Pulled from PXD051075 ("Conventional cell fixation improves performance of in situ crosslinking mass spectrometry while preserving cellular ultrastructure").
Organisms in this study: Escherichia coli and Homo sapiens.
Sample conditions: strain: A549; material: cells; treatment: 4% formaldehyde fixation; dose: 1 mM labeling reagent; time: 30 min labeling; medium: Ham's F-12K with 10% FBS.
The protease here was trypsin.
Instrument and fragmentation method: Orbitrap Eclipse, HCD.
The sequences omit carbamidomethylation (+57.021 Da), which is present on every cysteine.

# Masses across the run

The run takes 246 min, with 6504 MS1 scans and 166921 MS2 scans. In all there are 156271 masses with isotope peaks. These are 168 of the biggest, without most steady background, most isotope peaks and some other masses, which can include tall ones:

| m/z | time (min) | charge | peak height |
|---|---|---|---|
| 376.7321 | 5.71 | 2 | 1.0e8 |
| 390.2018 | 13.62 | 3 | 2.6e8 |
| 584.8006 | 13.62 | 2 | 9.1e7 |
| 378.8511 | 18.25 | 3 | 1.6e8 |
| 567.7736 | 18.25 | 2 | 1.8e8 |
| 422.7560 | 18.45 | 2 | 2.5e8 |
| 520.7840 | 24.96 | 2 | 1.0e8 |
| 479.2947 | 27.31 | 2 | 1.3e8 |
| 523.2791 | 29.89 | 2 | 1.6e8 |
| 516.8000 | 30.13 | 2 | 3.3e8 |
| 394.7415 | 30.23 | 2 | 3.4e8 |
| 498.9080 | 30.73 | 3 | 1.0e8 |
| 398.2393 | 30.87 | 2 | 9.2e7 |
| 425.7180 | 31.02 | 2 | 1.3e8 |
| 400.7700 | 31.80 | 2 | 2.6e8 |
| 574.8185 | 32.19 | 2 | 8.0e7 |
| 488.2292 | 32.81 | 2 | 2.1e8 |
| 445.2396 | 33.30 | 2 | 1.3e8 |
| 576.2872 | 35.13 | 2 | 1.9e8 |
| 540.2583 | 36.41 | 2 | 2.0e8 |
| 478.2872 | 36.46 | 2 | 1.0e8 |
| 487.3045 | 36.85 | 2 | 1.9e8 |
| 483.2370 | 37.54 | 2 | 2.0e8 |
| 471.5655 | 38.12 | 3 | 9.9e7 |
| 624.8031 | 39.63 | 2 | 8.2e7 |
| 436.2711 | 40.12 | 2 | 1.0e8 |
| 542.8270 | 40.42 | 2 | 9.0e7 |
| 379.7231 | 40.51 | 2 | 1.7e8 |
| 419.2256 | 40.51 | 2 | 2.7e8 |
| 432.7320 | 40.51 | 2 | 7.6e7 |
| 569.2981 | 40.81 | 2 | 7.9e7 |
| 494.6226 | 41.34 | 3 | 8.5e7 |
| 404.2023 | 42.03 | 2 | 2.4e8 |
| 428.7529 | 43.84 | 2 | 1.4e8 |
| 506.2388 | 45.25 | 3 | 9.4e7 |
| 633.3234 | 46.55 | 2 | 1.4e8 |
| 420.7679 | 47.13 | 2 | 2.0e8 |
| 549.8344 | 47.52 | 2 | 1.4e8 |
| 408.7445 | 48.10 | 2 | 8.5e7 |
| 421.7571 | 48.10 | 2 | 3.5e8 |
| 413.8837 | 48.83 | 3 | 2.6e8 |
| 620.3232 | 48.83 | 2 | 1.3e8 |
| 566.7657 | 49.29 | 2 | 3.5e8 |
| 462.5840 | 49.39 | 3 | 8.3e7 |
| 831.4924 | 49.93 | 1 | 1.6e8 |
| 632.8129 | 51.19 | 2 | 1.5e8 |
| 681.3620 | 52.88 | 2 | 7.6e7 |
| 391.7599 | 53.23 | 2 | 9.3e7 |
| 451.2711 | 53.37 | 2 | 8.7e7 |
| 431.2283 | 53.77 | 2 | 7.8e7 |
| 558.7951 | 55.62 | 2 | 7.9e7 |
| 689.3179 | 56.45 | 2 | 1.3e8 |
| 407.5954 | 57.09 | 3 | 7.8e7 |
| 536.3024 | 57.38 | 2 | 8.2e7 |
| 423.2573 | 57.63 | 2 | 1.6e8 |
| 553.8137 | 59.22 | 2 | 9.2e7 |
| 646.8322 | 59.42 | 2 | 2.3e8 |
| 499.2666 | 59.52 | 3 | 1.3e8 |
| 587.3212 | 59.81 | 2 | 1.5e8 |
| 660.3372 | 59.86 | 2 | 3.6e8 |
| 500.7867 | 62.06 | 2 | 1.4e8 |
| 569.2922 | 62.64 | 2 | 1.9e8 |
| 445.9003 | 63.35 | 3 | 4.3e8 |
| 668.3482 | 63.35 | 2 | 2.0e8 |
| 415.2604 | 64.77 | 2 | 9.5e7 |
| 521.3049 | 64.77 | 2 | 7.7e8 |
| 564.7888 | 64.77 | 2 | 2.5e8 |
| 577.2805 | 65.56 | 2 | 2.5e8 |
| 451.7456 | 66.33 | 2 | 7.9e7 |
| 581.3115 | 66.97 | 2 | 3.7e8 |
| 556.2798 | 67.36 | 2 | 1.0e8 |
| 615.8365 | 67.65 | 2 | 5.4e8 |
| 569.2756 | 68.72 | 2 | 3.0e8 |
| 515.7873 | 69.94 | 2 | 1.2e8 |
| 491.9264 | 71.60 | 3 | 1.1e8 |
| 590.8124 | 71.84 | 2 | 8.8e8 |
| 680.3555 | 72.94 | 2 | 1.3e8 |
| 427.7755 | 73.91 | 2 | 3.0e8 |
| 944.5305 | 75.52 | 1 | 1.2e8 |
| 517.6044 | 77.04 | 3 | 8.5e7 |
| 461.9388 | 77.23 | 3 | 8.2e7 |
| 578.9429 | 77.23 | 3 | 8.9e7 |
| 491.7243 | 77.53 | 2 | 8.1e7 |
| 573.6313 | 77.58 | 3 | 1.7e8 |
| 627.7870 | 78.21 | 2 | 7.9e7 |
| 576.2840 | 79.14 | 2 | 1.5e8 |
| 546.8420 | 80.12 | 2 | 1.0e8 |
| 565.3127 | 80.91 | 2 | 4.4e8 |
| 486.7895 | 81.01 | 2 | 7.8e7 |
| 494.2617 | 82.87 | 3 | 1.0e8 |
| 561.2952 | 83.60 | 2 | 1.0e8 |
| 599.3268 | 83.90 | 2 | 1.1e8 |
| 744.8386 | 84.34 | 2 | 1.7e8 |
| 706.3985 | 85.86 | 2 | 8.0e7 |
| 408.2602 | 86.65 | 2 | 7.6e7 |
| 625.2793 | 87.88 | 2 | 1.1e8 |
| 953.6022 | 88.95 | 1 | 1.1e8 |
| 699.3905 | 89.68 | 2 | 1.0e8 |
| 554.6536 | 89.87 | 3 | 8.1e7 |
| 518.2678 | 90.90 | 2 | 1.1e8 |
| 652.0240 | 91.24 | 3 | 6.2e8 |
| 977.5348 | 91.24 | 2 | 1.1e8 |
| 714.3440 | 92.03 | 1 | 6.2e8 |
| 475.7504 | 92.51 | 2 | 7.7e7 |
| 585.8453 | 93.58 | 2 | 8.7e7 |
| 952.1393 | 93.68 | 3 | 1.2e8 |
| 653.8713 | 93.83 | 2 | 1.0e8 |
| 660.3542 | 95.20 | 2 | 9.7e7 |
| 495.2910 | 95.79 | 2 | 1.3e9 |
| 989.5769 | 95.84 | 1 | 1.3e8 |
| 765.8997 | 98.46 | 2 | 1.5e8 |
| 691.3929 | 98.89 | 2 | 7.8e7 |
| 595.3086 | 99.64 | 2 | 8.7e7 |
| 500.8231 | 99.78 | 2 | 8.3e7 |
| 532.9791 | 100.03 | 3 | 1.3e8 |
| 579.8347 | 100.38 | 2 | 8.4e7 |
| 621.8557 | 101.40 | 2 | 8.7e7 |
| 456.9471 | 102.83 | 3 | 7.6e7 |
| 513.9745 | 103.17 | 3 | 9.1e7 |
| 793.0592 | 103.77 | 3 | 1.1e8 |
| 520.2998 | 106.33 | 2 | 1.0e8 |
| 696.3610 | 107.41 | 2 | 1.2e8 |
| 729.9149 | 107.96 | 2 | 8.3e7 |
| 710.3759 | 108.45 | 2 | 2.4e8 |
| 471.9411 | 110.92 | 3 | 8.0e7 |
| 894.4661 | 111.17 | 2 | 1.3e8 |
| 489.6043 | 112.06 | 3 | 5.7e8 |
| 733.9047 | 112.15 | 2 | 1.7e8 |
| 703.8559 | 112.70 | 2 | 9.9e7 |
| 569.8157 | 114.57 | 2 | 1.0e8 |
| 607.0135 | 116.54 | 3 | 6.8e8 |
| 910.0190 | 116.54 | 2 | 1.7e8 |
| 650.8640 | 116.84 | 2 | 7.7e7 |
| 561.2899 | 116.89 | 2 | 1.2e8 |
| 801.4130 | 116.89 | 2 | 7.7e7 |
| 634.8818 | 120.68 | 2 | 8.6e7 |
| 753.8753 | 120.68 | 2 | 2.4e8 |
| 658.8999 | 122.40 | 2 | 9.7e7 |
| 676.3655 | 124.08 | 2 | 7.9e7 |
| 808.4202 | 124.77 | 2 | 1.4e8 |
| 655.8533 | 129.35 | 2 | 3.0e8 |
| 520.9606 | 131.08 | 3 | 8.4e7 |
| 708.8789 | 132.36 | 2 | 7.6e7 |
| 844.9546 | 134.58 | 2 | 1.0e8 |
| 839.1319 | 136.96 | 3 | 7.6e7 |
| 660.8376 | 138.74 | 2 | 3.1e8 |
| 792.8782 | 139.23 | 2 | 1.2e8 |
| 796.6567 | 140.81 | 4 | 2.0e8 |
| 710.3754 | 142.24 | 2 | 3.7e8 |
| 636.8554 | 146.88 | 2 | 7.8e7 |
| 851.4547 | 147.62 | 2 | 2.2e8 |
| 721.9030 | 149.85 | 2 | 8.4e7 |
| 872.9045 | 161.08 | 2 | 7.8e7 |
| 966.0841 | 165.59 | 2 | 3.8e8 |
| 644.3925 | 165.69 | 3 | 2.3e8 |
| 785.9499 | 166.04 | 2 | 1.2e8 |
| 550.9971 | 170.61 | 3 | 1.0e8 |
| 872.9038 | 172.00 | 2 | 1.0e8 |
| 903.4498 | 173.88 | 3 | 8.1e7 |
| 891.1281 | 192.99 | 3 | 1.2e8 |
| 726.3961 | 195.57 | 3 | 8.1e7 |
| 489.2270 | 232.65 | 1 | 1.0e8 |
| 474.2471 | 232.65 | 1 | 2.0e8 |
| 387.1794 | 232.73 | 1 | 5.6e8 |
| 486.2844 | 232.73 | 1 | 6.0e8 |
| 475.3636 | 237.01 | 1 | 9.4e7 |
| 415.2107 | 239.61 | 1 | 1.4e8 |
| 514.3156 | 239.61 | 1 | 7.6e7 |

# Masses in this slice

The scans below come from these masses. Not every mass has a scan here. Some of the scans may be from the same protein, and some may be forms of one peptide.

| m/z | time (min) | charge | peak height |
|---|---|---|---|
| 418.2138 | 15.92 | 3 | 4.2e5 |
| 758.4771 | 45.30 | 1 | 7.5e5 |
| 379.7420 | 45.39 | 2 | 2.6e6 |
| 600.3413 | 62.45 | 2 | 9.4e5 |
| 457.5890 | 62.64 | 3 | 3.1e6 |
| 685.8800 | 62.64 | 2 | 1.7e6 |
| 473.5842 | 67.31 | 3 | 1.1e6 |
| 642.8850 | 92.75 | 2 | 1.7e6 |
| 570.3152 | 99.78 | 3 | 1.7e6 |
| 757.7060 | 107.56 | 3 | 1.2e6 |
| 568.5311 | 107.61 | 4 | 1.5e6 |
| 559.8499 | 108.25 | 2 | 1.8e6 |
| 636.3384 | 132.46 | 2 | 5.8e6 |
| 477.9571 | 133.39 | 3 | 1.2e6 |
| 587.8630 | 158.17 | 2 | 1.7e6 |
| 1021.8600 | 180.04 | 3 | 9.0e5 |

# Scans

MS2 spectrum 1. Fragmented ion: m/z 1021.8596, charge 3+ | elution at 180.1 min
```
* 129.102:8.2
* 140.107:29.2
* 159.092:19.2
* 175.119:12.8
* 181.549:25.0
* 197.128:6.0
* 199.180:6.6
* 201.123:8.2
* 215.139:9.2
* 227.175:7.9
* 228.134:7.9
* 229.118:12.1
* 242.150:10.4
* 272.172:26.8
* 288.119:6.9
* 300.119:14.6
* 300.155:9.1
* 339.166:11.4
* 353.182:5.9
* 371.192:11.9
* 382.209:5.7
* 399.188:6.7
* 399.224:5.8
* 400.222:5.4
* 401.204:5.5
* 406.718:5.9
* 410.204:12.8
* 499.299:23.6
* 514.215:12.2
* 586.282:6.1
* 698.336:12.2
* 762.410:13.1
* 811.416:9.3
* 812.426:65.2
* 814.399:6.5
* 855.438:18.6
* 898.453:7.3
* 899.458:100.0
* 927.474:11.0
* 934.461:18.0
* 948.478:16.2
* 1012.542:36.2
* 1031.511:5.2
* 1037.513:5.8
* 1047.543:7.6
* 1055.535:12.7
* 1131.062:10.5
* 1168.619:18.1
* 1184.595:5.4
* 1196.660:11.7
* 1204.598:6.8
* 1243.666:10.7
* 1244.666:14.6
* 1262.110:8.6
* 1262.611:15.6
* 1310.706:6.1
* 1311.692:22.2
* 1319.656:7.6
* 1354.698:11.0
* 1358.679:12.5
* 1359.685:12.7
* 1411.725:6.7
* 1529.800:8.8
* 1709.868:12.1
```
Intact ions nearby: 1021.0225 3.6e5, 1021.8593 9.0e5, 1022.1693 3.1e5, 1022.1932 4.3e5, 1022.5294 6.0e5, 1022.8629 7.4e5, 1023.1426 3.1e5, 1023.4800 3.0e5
Top candidate: VELSEQQLQLWPSDVDK[Propionyl]LSPTDNLPR (90%)
Source protein: 2',3'-cyclic-nucleotide 3'-phosphodiesterase (CNP, P09543)
Peak annotations: y8 (899.458), y7 (812.426), y9 (1012.542), y2 (272.172), y4 (499.299), y11 (1311.692), immonium W (159.092), y15²⁺ (855.438), b10 (1168.619), y16²⁺ (948.478), internal PSD (300.119), y1 (175.119), b9 (1055.535), internal PSDVDK[Propionyl] (698.336), internal PSDVD (514.215), b2 (229.118), y15 (1709.868), y10 (1196.660), b8 (927.474), b11 (1354.698), internal QL (242.150), internal DK[Propionyl] (300.155), a2 (201.123), internal NL (228.134), internal PSDV (399.188), b7 (814.399), y7²⁺ (406.718), internal VDK[Propionyl] (399.224)

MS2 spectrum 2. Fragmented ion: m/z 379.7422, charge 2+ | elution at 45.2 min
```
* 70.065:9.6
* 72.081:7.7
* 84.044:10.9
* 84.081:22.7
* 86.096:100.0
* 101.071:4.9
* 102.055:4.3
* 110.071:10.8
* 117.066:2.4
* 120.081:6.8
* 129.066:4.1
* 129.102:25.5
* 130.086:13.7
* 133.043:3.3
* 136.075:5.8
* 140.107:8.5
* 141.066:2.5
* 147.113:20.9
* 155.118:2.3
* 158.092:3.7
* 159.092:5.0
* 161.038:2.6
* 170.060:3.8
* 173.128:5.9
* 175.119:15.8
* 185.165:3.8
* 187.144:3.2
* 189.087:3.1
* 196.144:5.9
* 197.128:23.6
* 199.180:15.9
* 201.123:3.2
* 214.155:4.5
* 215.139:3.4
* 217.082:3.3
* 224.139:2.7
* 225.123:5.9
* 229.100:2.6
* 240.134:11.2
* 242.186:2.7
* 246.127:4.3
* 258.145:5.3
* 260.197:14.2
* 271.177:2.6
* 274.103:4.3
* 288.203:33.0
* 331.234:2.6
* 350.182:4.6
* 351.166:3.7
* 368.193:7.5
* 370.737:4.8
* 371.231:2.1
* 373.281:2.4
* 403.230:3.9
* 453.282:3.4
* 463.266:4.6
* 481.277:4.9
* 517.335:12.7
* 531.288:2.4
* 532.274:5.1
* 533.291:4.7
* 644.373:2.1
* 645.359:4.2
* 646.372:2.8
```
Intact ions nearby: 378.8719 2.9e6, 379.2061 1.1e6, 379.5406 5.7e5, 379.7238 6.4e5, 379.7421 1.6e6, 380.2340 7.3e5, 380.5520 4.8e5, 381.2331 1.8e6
Top candidate: QLGSILK (98%)
Source protein: Exportin-1 (XPO1, O14980)
Peak annotations: immonium L/I (86.096), y1-H2O (129.102), immonium K-NH3 (84.081), y1 (147.113), y2 (260.197), y1-NH3 (130.086), y5 (517.335), internal LGS-H2O (240.134), immonium Q-NH3 (84.044), b4-H2O (368.193), b2-NH3 (225.123), internal LGS (258.145), a1 (101.071), b5-H2O (481.277), prec-H2O²⁺ (370.737), a2 (214.155), y2-H2O (242.186), b2-H2O (224.139), a3 (271.177), y3 (373.281), prec-NH3²⁺ (371.231)

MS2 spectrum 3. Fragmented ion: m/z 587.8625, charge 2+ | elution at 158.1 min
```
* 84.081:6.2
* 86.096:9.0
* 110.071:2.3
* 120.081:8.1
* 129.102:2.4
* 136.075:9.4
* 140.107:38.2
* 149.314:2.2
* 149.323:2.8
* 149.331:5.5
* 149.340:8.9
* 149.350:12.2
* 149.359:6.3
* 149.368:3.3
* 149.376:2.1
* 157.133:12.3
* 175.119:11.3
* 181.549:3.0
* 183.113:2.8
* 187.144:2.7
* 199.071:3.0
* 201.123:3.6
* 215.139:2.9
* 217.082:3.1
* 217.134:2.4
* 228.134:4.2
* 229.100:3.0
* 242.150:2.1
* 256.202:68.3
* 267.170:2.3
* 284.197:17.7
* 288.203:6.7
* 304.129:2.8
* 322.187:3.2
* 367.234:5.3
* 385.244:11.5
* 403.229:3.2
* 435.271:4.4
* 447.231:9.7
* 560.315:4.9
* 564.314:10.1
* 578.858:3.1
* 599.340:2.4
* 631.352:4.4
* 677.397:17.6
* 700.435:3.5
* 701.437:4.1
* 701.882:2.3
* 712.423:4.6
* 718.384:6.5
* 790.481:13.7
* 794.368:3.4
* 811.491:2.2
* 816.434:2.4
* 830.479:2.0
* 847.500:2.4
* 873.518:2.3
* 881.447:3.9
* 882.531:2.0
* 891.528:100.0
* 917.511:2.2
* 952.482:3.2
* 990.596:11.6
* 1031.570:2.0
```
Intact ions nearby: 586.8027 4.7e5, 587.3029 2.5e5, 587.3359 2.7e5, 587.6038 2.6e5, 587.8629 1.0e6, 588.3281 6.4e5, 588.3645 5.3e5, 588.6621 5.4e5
Top candidate: K[Propionyl]VTILELFR (90%)
Source protein: Solute carrier family 2, facilitated glucose transporter member 1 (SLC2A1, P11166)
Peak annotations: y7 (891.528), a2 (256.202), b2 (284.197), y5 (677.397), y6 (790.481), a1 (157.133), y8 (990.596), b3 (385.244), y1 (175.119), y4 (564.314), immonium L/I (86.096), immonium F (120.081), b3-H2O (367.234), y3 (435.271), internal VT (201.123), y2 (322.187), prec-H2O²⁺ (578.858), internal TI (215.139), internal VT-H2O (183.113), internal TI-CO (187.144), b2-NH3 (267.170), y7-H2O (873.518)

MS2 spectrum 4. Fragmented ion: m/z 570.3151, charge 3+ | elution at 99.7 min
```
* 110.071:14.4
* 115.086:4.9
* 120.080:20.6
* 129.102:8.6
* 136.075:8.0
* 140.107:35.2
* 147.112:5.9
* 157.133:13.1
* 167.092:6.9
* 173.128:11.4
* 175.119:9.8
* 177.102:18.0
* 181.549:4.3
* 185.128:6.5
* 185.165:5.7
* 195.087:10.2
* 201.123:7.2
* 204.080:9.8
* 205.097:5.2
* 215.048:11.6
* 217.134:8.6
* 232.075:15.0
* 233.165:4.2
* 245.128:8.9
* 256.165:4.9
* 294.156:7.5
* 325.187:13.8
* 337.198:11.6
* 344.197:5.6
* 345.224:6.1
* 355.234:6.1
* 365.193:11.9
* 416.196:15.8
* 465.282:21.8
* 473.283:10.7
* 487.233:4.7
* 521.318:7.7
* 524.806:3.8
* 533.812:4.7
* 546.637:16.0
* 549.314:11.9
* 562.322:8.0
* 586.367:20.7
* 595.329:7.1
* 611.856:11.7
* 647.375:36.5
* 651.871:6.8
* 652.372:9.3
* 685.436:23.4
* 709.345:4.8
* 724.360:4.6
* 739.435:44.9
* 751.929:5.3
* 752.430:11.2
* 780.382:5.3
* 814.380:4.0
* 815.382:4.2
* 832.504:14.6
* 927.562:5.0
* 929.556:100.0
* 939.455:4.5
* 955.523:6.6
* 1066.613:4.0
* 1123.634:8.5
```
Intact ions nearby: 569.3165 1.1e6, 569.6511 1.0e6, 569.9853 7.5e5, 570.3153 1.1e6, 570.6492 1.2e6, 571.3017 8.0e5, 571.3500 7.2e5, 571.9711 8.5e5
Top candidate: ACK[Propionyl]AVGHPFVIQLGR (90%)
Source protein: Exportin-1 (XPO1, O14980)
Peak annotations: y8 (929.556), y13²⁺ (739.435), y12²⁺ (647.375), y6 (685.436), y8²⁺ (465.282), y5 (586.367), immonium F (120.080), y14³⁺ (546.637), b3 (416.196), b2 (232.075), y7 (832.504), immonium H (110.071), internal AVGH (365.193), y11²⁺ (611.856), y4 (473.283), internal GH (195.087), a2 (204.080), y1 (175.119), internal PF (245.128), internal PF-CO (217.134), y10 (1123.634), y10²⁺ (562.322), internal VGH (294.156), internal GH-CO (167.092), internal K[Propionyl]AV (355.234), y3 (345.224), internal PFV (344.197), b7 (780.382), internal K[Propionyl]A (256.165), b4 (487.233), y9²⁺ (533.812), y9 (1066.613)

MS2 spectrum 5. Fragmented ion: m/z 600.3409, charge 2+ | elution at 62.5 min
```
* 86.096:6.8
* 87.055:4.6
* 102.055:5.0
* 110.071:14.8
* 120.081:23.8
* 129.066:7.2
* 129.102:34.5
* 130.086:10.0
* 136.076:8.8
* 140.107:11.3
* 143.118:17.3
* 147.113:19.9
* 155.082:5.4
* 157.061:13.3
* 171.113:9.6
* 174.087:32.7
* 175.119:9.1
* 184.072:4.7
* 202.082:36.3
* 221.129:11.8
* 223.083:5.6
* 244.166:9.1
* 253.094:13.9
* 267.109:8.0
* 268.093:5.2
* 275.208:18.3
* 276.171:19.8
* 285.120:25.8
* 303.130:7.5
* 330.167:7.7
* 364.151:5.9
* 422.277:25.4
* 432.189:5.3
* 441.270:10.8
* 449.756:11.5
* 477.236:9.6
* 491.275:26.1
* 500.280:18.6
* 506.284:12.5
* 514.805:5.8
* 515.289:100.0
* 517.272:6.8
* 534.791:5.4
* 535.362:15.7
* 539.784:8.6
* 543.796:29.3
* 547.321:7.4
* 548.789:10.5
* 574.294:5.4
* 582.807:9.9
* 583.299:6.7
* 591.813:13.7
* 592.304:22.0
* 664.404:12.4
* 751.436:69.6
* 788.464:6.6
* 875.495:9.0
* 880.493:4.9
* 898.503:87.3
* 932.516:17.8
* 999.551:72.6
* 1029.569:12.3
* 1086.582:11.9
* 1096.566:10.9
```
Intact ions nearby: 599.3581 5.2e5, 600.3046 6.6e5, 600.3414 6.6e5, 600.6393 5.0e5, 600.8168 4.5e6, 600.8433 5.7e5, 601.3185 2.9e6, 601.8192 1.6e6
Top candidate: GLPGSGK[Propionyl]STLAR (85%)
Source protein: 2',3'-cyclic-nucleotide 3'-phosphodiesterase (CNP, P09543)
Peak annotations: y10²⁺ (515.289), y9 (932.516), a2 (143.118), y10-H2O²⁺ (506.284), y10 (1029.569), b2 (171.113), y1 (175.119), y8 (875.495), y5 (547.321), immonium L/I (86.096), y7 (788.464)

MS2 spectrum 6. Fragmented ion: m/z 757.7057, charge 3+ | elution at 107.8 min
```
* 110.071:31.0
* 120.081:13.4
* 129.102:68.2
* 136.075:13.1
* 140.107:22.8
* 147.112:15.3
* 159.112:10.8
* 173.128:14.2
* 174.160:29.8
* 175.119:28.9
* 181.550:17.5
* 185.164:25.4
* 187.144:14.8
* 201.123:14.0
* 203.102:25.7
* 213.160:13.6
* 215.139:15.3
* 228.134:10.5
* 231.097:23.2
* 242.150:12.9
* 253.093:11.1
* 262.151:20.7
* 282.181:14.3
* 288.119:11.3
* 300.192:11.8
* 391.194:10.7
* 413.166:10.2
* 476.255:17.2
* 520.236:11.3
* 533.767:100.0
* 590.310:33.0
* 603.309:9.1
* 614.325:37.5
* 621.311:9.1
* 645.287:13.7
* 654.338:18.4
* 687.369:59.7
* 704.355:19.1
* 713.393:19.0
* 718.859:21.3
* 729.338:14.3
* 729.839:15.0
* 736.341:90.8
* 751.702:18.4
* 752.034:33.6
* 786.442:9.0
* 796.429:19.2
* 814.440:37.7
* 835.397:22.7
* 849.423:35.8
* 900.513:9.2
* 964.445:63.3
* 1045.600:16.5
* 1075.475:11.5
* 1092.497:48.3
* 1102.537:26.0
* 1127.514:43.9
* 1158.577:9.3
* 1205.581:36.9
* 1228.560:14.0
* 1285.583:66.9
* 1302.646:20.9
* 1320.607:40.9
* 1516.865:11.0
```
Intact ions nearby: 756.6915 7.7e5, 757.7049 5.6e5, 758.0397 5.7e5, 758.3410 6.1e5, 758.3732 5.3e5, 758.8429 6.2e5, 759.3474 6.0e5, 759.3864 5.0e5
Top candidate: LRGTADVTHDLQEMK[Propionyl]EESR (90%)
Source protein: Solute carrier family 2, facilitated glucose transporter member 1 (SLC2A1, P11166)
Peak annotations: b10²⁺ (533.767), y7 (964.445), y8 (1092.497), y10 (1320.607), b8 (814.440), b6 (614.325), y9 (1205.581), prec-NH3³⁺ (752.034), b11²⁺ (590.310), immonium H (110.071), y1 (175.119), y6 (835.397), b13²⁺ (718.859), y2 (262.151), b8-H2O (796.429), y5 (704.355), b7 (713.393), b12²⁺ (654.338), prec-H2O³⁺ (751.702), b9²⁺ (476.255), y11²⁺ 13C (729.839), y11²⁺ (729.338), internal VT-CO (173.128), internal VT (201.123), internal LQ (242.150), y8-NH3 (1075.475), internal TAD (288.119), y4 (520.236), internal HD (253.093), y3 (391.194), a8 (786.442)

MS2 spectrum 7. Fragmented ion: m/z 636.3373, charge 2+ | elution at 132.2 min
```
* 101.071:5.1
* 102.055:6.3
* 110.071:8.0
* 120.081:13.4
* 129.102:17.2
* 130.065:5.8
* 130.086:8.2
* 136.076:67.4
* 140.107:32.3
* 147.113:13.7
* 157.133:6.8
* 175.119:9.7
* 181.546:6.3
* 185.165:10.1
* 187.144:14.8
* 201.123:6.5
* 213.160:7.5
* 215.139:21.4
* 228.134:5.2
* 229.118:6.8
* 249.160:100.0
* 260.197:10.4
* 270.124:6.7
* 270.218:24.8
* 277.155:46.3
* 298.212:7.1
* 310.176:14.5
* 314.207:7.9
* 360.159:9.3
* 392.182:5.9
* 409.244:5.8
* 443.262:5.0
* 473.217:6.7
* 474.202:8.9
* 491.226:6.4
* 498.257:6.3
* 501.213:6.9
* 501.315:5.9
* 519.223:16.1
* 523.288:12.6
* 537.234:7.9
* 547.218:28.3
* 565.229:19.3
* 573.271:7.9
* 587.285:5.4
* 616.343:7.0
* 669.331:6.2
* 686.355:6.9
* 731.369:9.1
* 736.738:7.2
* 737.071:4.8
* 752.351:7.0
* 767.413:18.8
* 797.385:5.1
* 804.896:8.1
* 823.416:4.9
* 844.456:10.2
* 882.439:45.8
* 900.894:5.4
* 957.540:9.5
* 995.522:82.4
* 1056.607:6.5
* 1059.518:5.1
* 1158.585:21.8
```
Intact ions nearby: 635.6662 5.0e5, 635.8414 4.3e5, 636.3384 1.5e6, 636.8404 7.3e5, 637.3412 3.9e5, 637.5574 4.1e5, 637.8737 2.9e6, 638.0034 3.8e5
Top candidate: IYLDMLNVYK (99%)
Source protein: Exportin-1 (XPO1, O14980)
Peak annotations: a2 (249.160), y8 (995.522), immonium Y (136.076), b2 (277.155), y7 (882.439), y9 (1158.585), y6 (767.413), y1-H2O (129.102), y2 (310.176), y1 (147.113), y4 (523.288), internal LDM (360.159), internal DMLN (474.202), y1-NH3 (130.086), internal LD (229.118), internal LD-CO (201.123), internal YLD (392.182), y3 (409.244), internal LN (228.134)

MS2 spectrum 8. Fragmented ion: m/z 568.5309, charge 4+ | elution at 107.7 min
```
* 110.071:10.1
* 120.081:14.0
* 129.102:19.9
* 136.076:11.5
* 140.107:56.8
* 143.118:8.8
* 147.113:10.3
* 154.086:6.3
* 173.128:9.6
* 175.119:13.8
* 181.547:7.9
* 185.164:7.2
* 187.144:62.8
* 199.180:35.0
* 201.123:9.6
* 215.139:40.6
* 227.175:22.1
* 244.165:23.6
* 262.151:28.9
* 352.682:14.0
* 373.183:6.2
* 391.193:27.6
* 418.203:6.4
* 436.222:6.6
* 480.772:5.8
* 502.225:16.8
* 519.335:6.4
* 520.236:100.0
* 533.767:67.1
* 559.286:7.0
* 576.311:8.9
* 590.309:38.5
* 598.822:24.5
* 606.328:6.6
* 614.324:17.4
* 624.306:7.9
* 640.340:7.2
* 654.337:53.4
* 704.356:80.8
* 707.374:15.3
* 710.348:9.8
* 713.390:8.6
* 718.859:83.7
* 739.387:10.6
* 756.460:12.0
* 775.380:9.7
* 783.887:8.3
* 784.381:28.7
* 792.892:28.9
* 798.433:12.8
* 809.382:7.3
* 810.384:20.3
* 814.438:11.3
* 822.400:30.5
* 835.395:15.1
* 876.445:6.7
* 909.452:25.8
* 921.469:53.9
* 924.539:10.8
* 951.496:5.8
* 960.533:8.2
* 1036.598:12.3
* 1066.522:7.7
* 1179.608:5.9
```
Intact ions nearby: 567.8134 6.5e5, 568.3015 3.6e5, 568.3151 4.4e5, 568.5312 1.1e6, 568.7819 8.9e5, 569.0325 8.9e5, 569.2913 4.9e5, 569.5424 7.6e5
The same neutral mass as scan 6, in a different charge state and at about the same time. Recurring here: that scan's b12²⁺, b13²⁺, y1, y2, y3, y4, y5 and y6.
Top candidate: LRGTADVTHDLQEMK[Propionyl]EESR (90%)
Source protein: Solute carrier family 2, facilitated glucose transporter member 1 (SLC2A1, P11166)
Peak annotations: y4 (520.236), b13²⁺ (718.859), y5 (704.356), b10²⁺ (533.767), b12²⁺ (654.337), b11²⁺ (590.309), y2 (262.151), b14²⁺ (784.381), y3 (391.193), b6 (614.324), y4-H2O (502.225), y6 (835.395), y5²⁺ (352.682), y1 (175.119), b8 (814.438), immonium H (110.071), b13-NH3²⁺ (710.348), b14-H2O²⁺ (775.380), internal VT (201.123), internal VT-CO (173.128), b7 (713.390), b10 (1066.522), b15²⁺ (876.445), y6²⁺ (418.203), y3-H2O (373.183), b11 (1179.608), b9 (951.496)

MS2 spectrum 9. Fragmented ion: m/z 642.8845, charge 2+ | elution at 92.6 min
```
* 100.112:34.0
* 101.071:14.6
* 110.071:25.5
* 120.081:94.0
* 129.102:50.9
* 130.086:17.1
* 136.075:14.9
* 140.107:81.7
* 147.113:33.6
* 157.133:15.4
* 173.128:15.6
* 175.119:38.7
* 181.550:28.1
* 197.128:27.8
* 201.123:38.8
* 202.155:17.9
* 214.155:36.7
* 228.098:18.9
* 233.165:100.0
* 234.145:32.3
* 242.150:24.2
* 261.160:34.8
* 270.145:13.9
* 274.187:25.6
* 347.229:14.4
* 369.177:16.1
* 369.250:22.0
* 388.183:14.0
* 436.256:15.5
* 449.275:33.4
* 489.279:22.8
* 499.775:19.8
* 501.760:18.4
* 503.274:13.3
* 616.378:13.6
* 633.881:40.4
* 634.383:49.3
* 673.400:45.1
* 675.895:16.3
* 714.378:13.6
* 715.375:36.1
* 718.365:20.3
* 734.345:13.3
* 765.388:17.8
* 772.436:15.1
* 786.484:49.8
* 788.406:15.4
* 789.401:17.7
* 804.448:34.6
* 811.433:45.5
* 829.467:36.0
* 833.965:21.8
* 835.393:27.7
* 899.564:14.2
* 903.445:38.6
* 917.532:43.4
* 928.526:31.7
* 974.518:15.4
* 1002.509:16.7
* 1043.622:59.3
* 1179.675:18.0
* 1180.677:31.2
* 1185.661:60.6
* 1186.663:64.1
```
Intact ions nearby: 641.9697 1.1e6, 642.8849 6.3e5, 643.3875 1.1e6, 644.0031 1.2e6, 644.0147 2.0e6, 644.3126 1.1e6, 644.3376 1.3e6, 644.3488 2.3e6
Compared with scan 2, this peptide measures about 526.28 Da heavier. Shifted by that mass: scan 2's y1 to 673.400 (y5 here), y2 to 786.484 (y6 here), y3 to 899.564 (y7 here), y5 to 1043.622 (y9 here).
Top candidate: QLGSILK[Propionyl]TNVR (90%)
Source protein: Exportin-1 (XPO1, O14980)
Peak annotations: y9 (1043.622), y6 (786.484), prec-H2O²⁺ 13C (634.383), y5 (673.400), prec-H2O²⁺ (633.881), y1 (175.119), a2 (214.155), b8²⁺ (449.275), y2 (274.187), b2 (242.150), y4 (489.279), b4-NH3 (369.177), a1 (101.071), y7 (899.564)

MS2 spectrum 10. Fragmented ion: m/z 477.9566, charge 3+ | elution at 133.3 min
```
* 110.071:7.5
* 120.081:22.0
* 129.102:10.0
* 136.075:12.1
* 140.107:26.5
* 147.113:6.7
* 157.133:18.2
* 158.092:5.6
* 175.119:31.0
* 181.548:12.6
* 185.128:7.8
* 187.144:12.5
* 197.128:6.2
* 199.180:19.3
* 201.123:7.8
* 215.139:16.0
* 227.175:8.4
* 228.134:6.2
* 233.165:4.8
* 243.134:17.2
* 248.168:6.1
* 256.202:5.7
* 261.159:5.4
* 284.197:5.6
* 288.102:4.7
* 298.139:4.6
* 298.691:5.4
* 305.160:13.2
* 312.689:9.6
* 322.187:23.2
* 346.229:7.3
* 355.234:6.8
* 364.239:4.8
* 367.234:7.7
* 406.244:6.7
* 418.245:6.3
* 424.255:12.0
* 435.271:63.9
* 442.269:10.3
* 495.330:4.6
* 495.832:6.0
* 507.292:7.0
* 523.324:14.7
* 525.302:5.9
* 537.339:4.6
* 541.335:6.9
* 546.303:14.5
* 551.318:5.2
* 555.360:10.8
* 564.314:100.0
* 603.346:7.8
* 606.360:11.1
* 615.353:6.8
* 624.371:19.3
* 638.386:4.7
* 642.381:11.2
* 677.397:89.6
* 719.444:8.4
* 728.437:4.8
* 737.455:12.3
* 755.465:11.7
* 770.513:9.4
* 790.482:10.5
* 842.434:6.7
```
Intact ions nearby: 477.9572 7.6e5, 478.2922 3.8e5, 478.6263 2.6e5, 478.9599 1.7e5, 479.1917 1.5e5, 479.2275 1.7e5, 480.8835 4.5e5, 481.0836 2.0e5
Against scan 3, the neutral mass is about 257.14 Da heavier. Recurring here: scan 3's y1, y2, y3, y4, y5 and y6. Moved by the same mass: scan 3's b2 to 541.335 (b4 here), b3 to 642.381 (b5 here).
Top candidate: EKK[Propionyl]VTILELFR (70%) or EK[Propionyl]KVTILELFR (20%)
Source protein: Solute carrier family 2, facilitated glucose transporter member 1 (SLC2A1, P11166)
Peak annotations, taking the likeliest candidate: y4 (564.314), y5 (677.397), y3 (435.271), y1 (175.119), y2 (322.187), immonium F (120.081), internal IL-CO (199.180), b5-H2O (624.371), internal LE (243.134), internal TI (215.139), b4-H2O (523.324), y4-H2O (546.303), y2-NH3 (305.160), internal TI-CO (187.144), b6-H2O (737.455), b3-H2O (424.255), b6 (755.465), b5 (642.381), y6 (790.482), b3 (442.269), b5-H2O²⁺ (312.689), internal IL (227.175), internal VT (201.123), b4 (541.335), y3-NH3 (418.245), internal TI-H2O (197.128), internal K[Propionyl]V-CO (256.202), internal K[Propionyl]V (284.197), y1-NH3 (158.092), internal LF (261.159), internal LF-CO (233.165)

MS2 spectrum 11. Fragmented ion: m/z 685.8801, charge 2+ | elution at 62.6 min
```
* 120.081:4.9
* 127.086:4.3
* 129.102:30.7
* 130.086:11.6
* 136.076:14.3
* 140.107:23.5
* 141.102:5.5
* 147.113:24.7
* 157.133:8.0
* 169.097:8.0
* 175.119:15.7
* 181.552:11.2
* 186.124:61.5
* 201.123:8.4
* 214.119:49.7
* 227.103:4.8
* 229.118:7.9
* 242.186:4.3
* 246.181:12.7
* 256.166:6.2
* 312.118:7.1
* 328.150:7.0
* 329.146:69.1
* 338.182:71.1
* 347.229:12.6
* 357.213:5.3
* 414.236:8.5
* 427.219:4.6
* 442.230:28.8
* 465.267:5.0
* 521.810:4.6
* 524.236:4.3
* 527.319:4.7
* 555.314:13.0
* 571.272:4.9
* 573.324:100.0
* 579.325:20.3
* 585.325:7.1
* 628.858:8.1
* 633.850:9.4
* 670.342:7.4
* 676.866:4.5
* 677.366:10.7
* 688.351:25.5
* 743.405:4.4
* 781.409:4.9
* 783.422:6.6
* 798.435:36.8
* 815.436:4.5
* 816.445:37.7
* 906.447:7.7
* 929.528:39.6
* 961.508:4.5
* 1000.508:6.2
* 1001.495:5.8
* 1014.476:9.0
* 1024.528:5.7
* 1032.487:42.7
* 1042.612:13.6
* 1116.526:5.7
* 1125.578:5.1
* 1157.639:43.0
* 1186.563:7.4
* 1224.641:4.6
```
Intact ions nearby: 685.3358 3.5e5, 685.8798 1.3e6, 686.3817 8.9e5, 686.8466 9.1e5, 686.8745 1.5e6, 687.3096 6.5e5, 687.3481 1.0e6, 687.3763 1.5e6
Top candidate: NVDILKDPETVK (99%)
Source protein: Exportin-1 (XPO1, O14980)
Peak annotations: y5 (573.324), b3 (329.146), a2 (186.124), b2 (214.119), y10 (1157.639), y8 (929.528), y7 (816.445), b7 (798.435), y1-H2O (129.102), b4 (442.230), y6 (688.351), y1 (147.113), y10²⁺ (579.325), y9 (1042.612), b5 (555.314), y2 (246.181), y3 (347.229), y1-NH3 (130.086), prec-NH3²⁺ (677.366), a4 (414.236), internal TV (201.123), y11²⁺ (628.858), internal DI (229.118), y6-H2O (670.342), b3-NH3 (312.118), internal PET (328.150), b9 (1024.528), internal LKD (357.213), b10 (1125.578), y8²⁺ (465.267), b7-NH3 (781.409), internal PE (227.103), a5 (527.319), internal PETV (427.219), y9²⁺ (521.810), b11 (1224.641), internal LK (242.186)

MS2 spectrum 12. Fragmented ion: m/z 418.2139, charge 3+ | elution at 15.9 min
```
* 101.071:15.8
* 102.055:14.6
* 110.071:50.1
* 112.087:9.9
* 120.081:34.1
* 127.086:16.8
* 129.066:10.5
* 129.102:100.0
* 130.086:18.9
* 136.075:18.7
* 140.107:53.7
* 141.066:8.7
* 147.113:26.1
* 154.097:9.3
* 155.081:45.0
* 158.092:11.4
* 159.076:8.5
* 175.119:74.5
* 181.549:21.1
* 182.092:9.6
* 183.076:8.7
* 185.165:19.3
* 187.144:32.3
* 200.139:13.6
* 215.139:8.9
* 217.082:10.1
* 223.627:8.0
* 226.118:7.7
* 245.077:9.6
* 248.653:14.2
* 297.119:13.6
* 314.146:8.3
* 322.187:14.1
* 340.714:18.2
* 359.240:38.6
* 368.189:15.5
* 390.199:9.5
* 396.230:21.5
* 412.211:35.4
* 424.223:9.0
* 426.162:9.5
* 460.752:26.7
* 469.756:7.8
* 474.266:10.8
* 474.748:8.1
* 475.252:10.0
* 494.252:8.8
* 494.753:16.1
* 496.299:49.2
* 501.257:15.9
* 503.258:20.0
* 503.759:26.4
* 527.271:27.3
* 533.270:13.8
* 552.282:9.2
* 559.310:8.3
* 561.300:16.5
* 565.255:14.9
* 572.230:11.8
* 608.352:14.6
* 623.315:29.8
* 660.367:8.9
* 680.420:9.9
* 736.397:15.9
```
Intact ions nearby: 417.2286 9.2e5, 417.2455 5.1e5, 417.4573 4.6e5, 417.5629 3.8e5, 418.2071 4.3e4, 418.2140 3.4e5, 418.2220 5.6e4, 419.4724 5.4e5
Top candidate: QADEEK[Propionyl]HK[Propionyl]R (90%)
Source protein: Exportin-1 (XPO1, O14980)
Peak annotations: y1 (175.119), immonium H (110.071), y3 (496.299), y2 (359.240), prec-H2O³⁺ (412.211), y7²⁺ (527.271), y6-H2O²⁺ (460.752), y5-H2O²⁺ (396.230), y4²⁺ (340.714), a1 (101.071), immonium E (102.055), y3²⁺ (248.653), b3-H2O (297.119), y1-NH3 (158.092), y4 (680.420), immonium R-NH3 (112.087), b2-H2O (182.092), b4-H2O (426.162), b2-NH3 (183.076), y6²⁺ (469.756)

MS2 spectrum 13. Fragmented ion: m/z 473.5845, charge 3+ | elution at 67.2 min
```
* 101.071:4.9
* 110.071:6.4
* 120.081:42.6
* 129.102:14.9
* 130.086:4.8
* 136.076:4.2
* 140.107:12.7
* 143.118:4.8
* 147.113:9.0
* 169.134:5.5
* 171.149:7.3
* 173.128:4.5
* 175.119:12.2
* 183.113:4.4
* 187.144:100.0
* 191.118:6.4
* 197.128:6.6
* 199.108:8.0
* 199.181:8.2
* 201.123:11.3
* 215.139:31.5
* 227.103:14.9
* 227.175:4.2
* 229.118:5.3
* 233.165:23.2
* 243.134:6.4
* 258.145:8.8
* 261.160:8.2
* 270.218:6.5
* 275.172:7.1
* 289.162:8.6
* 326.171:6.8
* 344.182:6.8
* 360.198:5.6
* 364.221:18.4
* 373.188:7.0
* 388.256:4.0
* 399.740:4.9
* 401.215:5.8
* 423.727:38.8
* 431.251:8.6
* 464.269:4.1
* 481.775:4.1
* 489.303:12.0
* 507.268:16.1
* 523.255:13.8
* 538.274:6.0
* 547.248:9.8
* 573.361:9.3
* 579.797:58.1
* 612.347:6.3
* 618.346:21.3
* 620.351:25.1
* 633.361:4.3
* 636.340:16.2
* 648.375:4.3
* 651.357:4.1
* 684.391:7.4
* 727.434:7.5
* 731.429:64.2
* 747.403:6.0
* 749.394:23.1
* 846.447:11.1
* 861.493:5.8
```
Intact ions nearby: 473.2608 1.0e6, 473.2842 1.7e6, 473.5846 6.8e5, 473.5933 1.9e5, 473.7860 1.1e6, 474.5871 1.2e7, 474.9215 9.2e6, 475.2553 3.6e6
Top candidate: FLLINRN[Deamidated]EENR (70%) or FLLIN[Deamidated]RNEENR (30%)
Source protein: Solute carrier family 2, facilitated glucose transporter member 1 (SLC2A1, P11166)
Peak annotations, taking the likeliest candidate: y9²⁺ (579.797), immonium F (120.081), a2 (233.165), y10²⁺ (636.340), y8²⁺ (523.255), y1 (175.119), y4 (547.248), y2 (289.162), b2 (261.160)

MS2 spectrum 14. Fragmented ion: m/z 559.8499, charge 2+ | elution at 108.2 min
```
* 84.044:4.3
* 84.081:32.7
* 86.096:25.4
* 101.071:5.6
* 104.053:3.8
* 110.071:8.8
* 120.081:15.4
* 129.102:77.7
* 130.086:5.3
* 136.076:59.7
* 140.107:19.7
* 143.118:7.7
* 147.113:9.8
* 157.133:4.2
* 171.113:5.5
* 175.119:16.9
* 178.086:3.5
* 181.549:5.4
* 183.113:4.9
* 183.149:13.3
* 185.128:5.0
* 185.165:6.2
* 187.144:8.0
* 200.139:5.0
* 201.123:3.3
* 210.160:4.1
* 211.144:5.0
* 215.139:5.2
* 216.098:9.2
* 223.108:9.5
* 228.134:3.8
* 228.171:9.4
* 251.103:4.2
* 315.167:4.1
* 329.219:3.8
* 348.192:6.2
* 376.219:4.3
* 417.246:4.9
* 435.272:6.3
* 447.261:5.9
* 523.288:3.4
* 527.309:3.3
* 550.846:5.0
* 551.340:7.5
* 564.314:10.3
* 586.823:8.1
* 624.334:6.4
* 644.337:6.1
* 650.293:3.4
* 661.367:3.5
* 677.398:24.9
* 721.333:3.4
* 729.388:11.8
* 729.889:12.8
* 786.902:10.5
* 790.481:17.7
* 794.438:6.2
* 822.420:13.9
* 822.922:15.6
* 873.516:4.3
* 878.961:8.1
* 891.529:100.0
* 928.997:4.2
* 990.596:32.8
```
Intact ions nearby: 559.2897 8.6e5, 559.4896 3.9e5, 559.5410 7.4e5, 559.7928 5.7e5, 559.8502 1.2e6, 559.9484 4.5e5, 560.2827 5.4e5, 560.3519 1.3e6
Against scan 3, this peptide measures about 56.03 Da lighter. Recurring here: scan 3's y1, y3, y4, y5, y6, y7 and y8. Shifted by that mass: that scan's b2 to 228.171, b3 to 329.219.
Top candidate: KVTILELFR (99%)
Source protein: Solute carrier family 2, facilitated glucose transporter member 1 (SLC2A1, P11166)
Peak annotations: y7 (891.529), y8 (990.596), immonium K-NH3 (84.081), immonium L/I (86.096), y5 (677.398), y6 (790.481), y1 (175.119), immonium F (120.081), y4 (564.314), b2 (228.171), prec-NH3²⁺ (551.340), y3 (435.272), prec-H2O²⁺ (550.846), b2-NH3 (211.144), immonium E-H2O (84.044), y7-H2O (873.516), b2-H2O (210.160), b3 (329.219)

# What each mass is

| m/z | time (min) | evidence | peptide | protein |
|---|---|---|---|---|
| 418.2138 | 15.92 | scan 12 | QADEEK[Propionyl]HK[Propionyl]R | XPO1 |
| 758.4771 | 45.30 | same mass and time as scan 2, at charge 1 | QLGSILK | XPO1 |
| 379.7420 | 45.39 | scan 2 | QLGSILK | XPO1 |
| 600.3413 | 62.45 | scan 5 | GLPGSGK[Propionyl]STLAR | CNP |
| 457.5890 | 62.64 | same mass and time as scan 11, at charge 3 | NVDILKDPETVK | XPO1 |
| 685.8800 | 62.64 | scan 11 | NVDILKDPETVK | XPO1 |
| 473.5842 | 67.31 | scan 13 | FLLINRN[Deamidated]EENR (site uncertain) | SLC2A1 |
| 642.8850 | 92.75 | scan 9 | QLGSILK[Propionyl]TNVR | XPO1 |
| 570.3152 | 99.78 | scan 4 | ACK[Propionyl]AVGHPFVIQLGR | XPO1 |
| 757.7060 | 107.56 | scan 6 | LRGTADVTHDLQEMK[Propionyl]EESR | SLC2A1 |
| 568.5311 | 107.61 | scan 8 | LRGTADVTHDLQEMK[Propionyl]EESR | SLC2A1 |
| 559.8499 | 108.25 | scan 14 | KVTILELFR | SLC2A1 |
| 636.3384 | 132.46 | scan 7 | IYLDMLNVYK | XPO1 |
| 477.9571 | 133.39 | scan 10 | EKK[Propionyl]VTILELFR (site uncertain) | SLC2A1 |
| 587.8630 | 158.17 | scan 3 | K[Propionyl]VTILELFR | SLC2A1 |
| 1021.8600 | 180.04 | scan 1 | VELSEQQLQLWPSDVDK[Propionyl]LSPTDNLPR | CNP |

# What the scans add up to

- Scans 1 and 5: 2 peptides of 2',3'-cyclic-nucleotide 3'-phosphodiesterase (CNP, P09543). These scans cover residues 57-68 and 300-325 of its 421 residues.
- Scans 2, 4, 7, 9, 11 and 12: 6 peptides of Exportin-1 (XPO1, O14980). These scans cover residues 675-722 and 1044-1052 of its 1071 residues.
- Scans 3, 6, 8, 10, 13 and 14: 4 peptides of Solute carrier family 2, facilitated glucose transporter member 1 (SLC2A1, P11166). These scans cover residues 213-223, 231-249 and 254-264 of its 492 residues.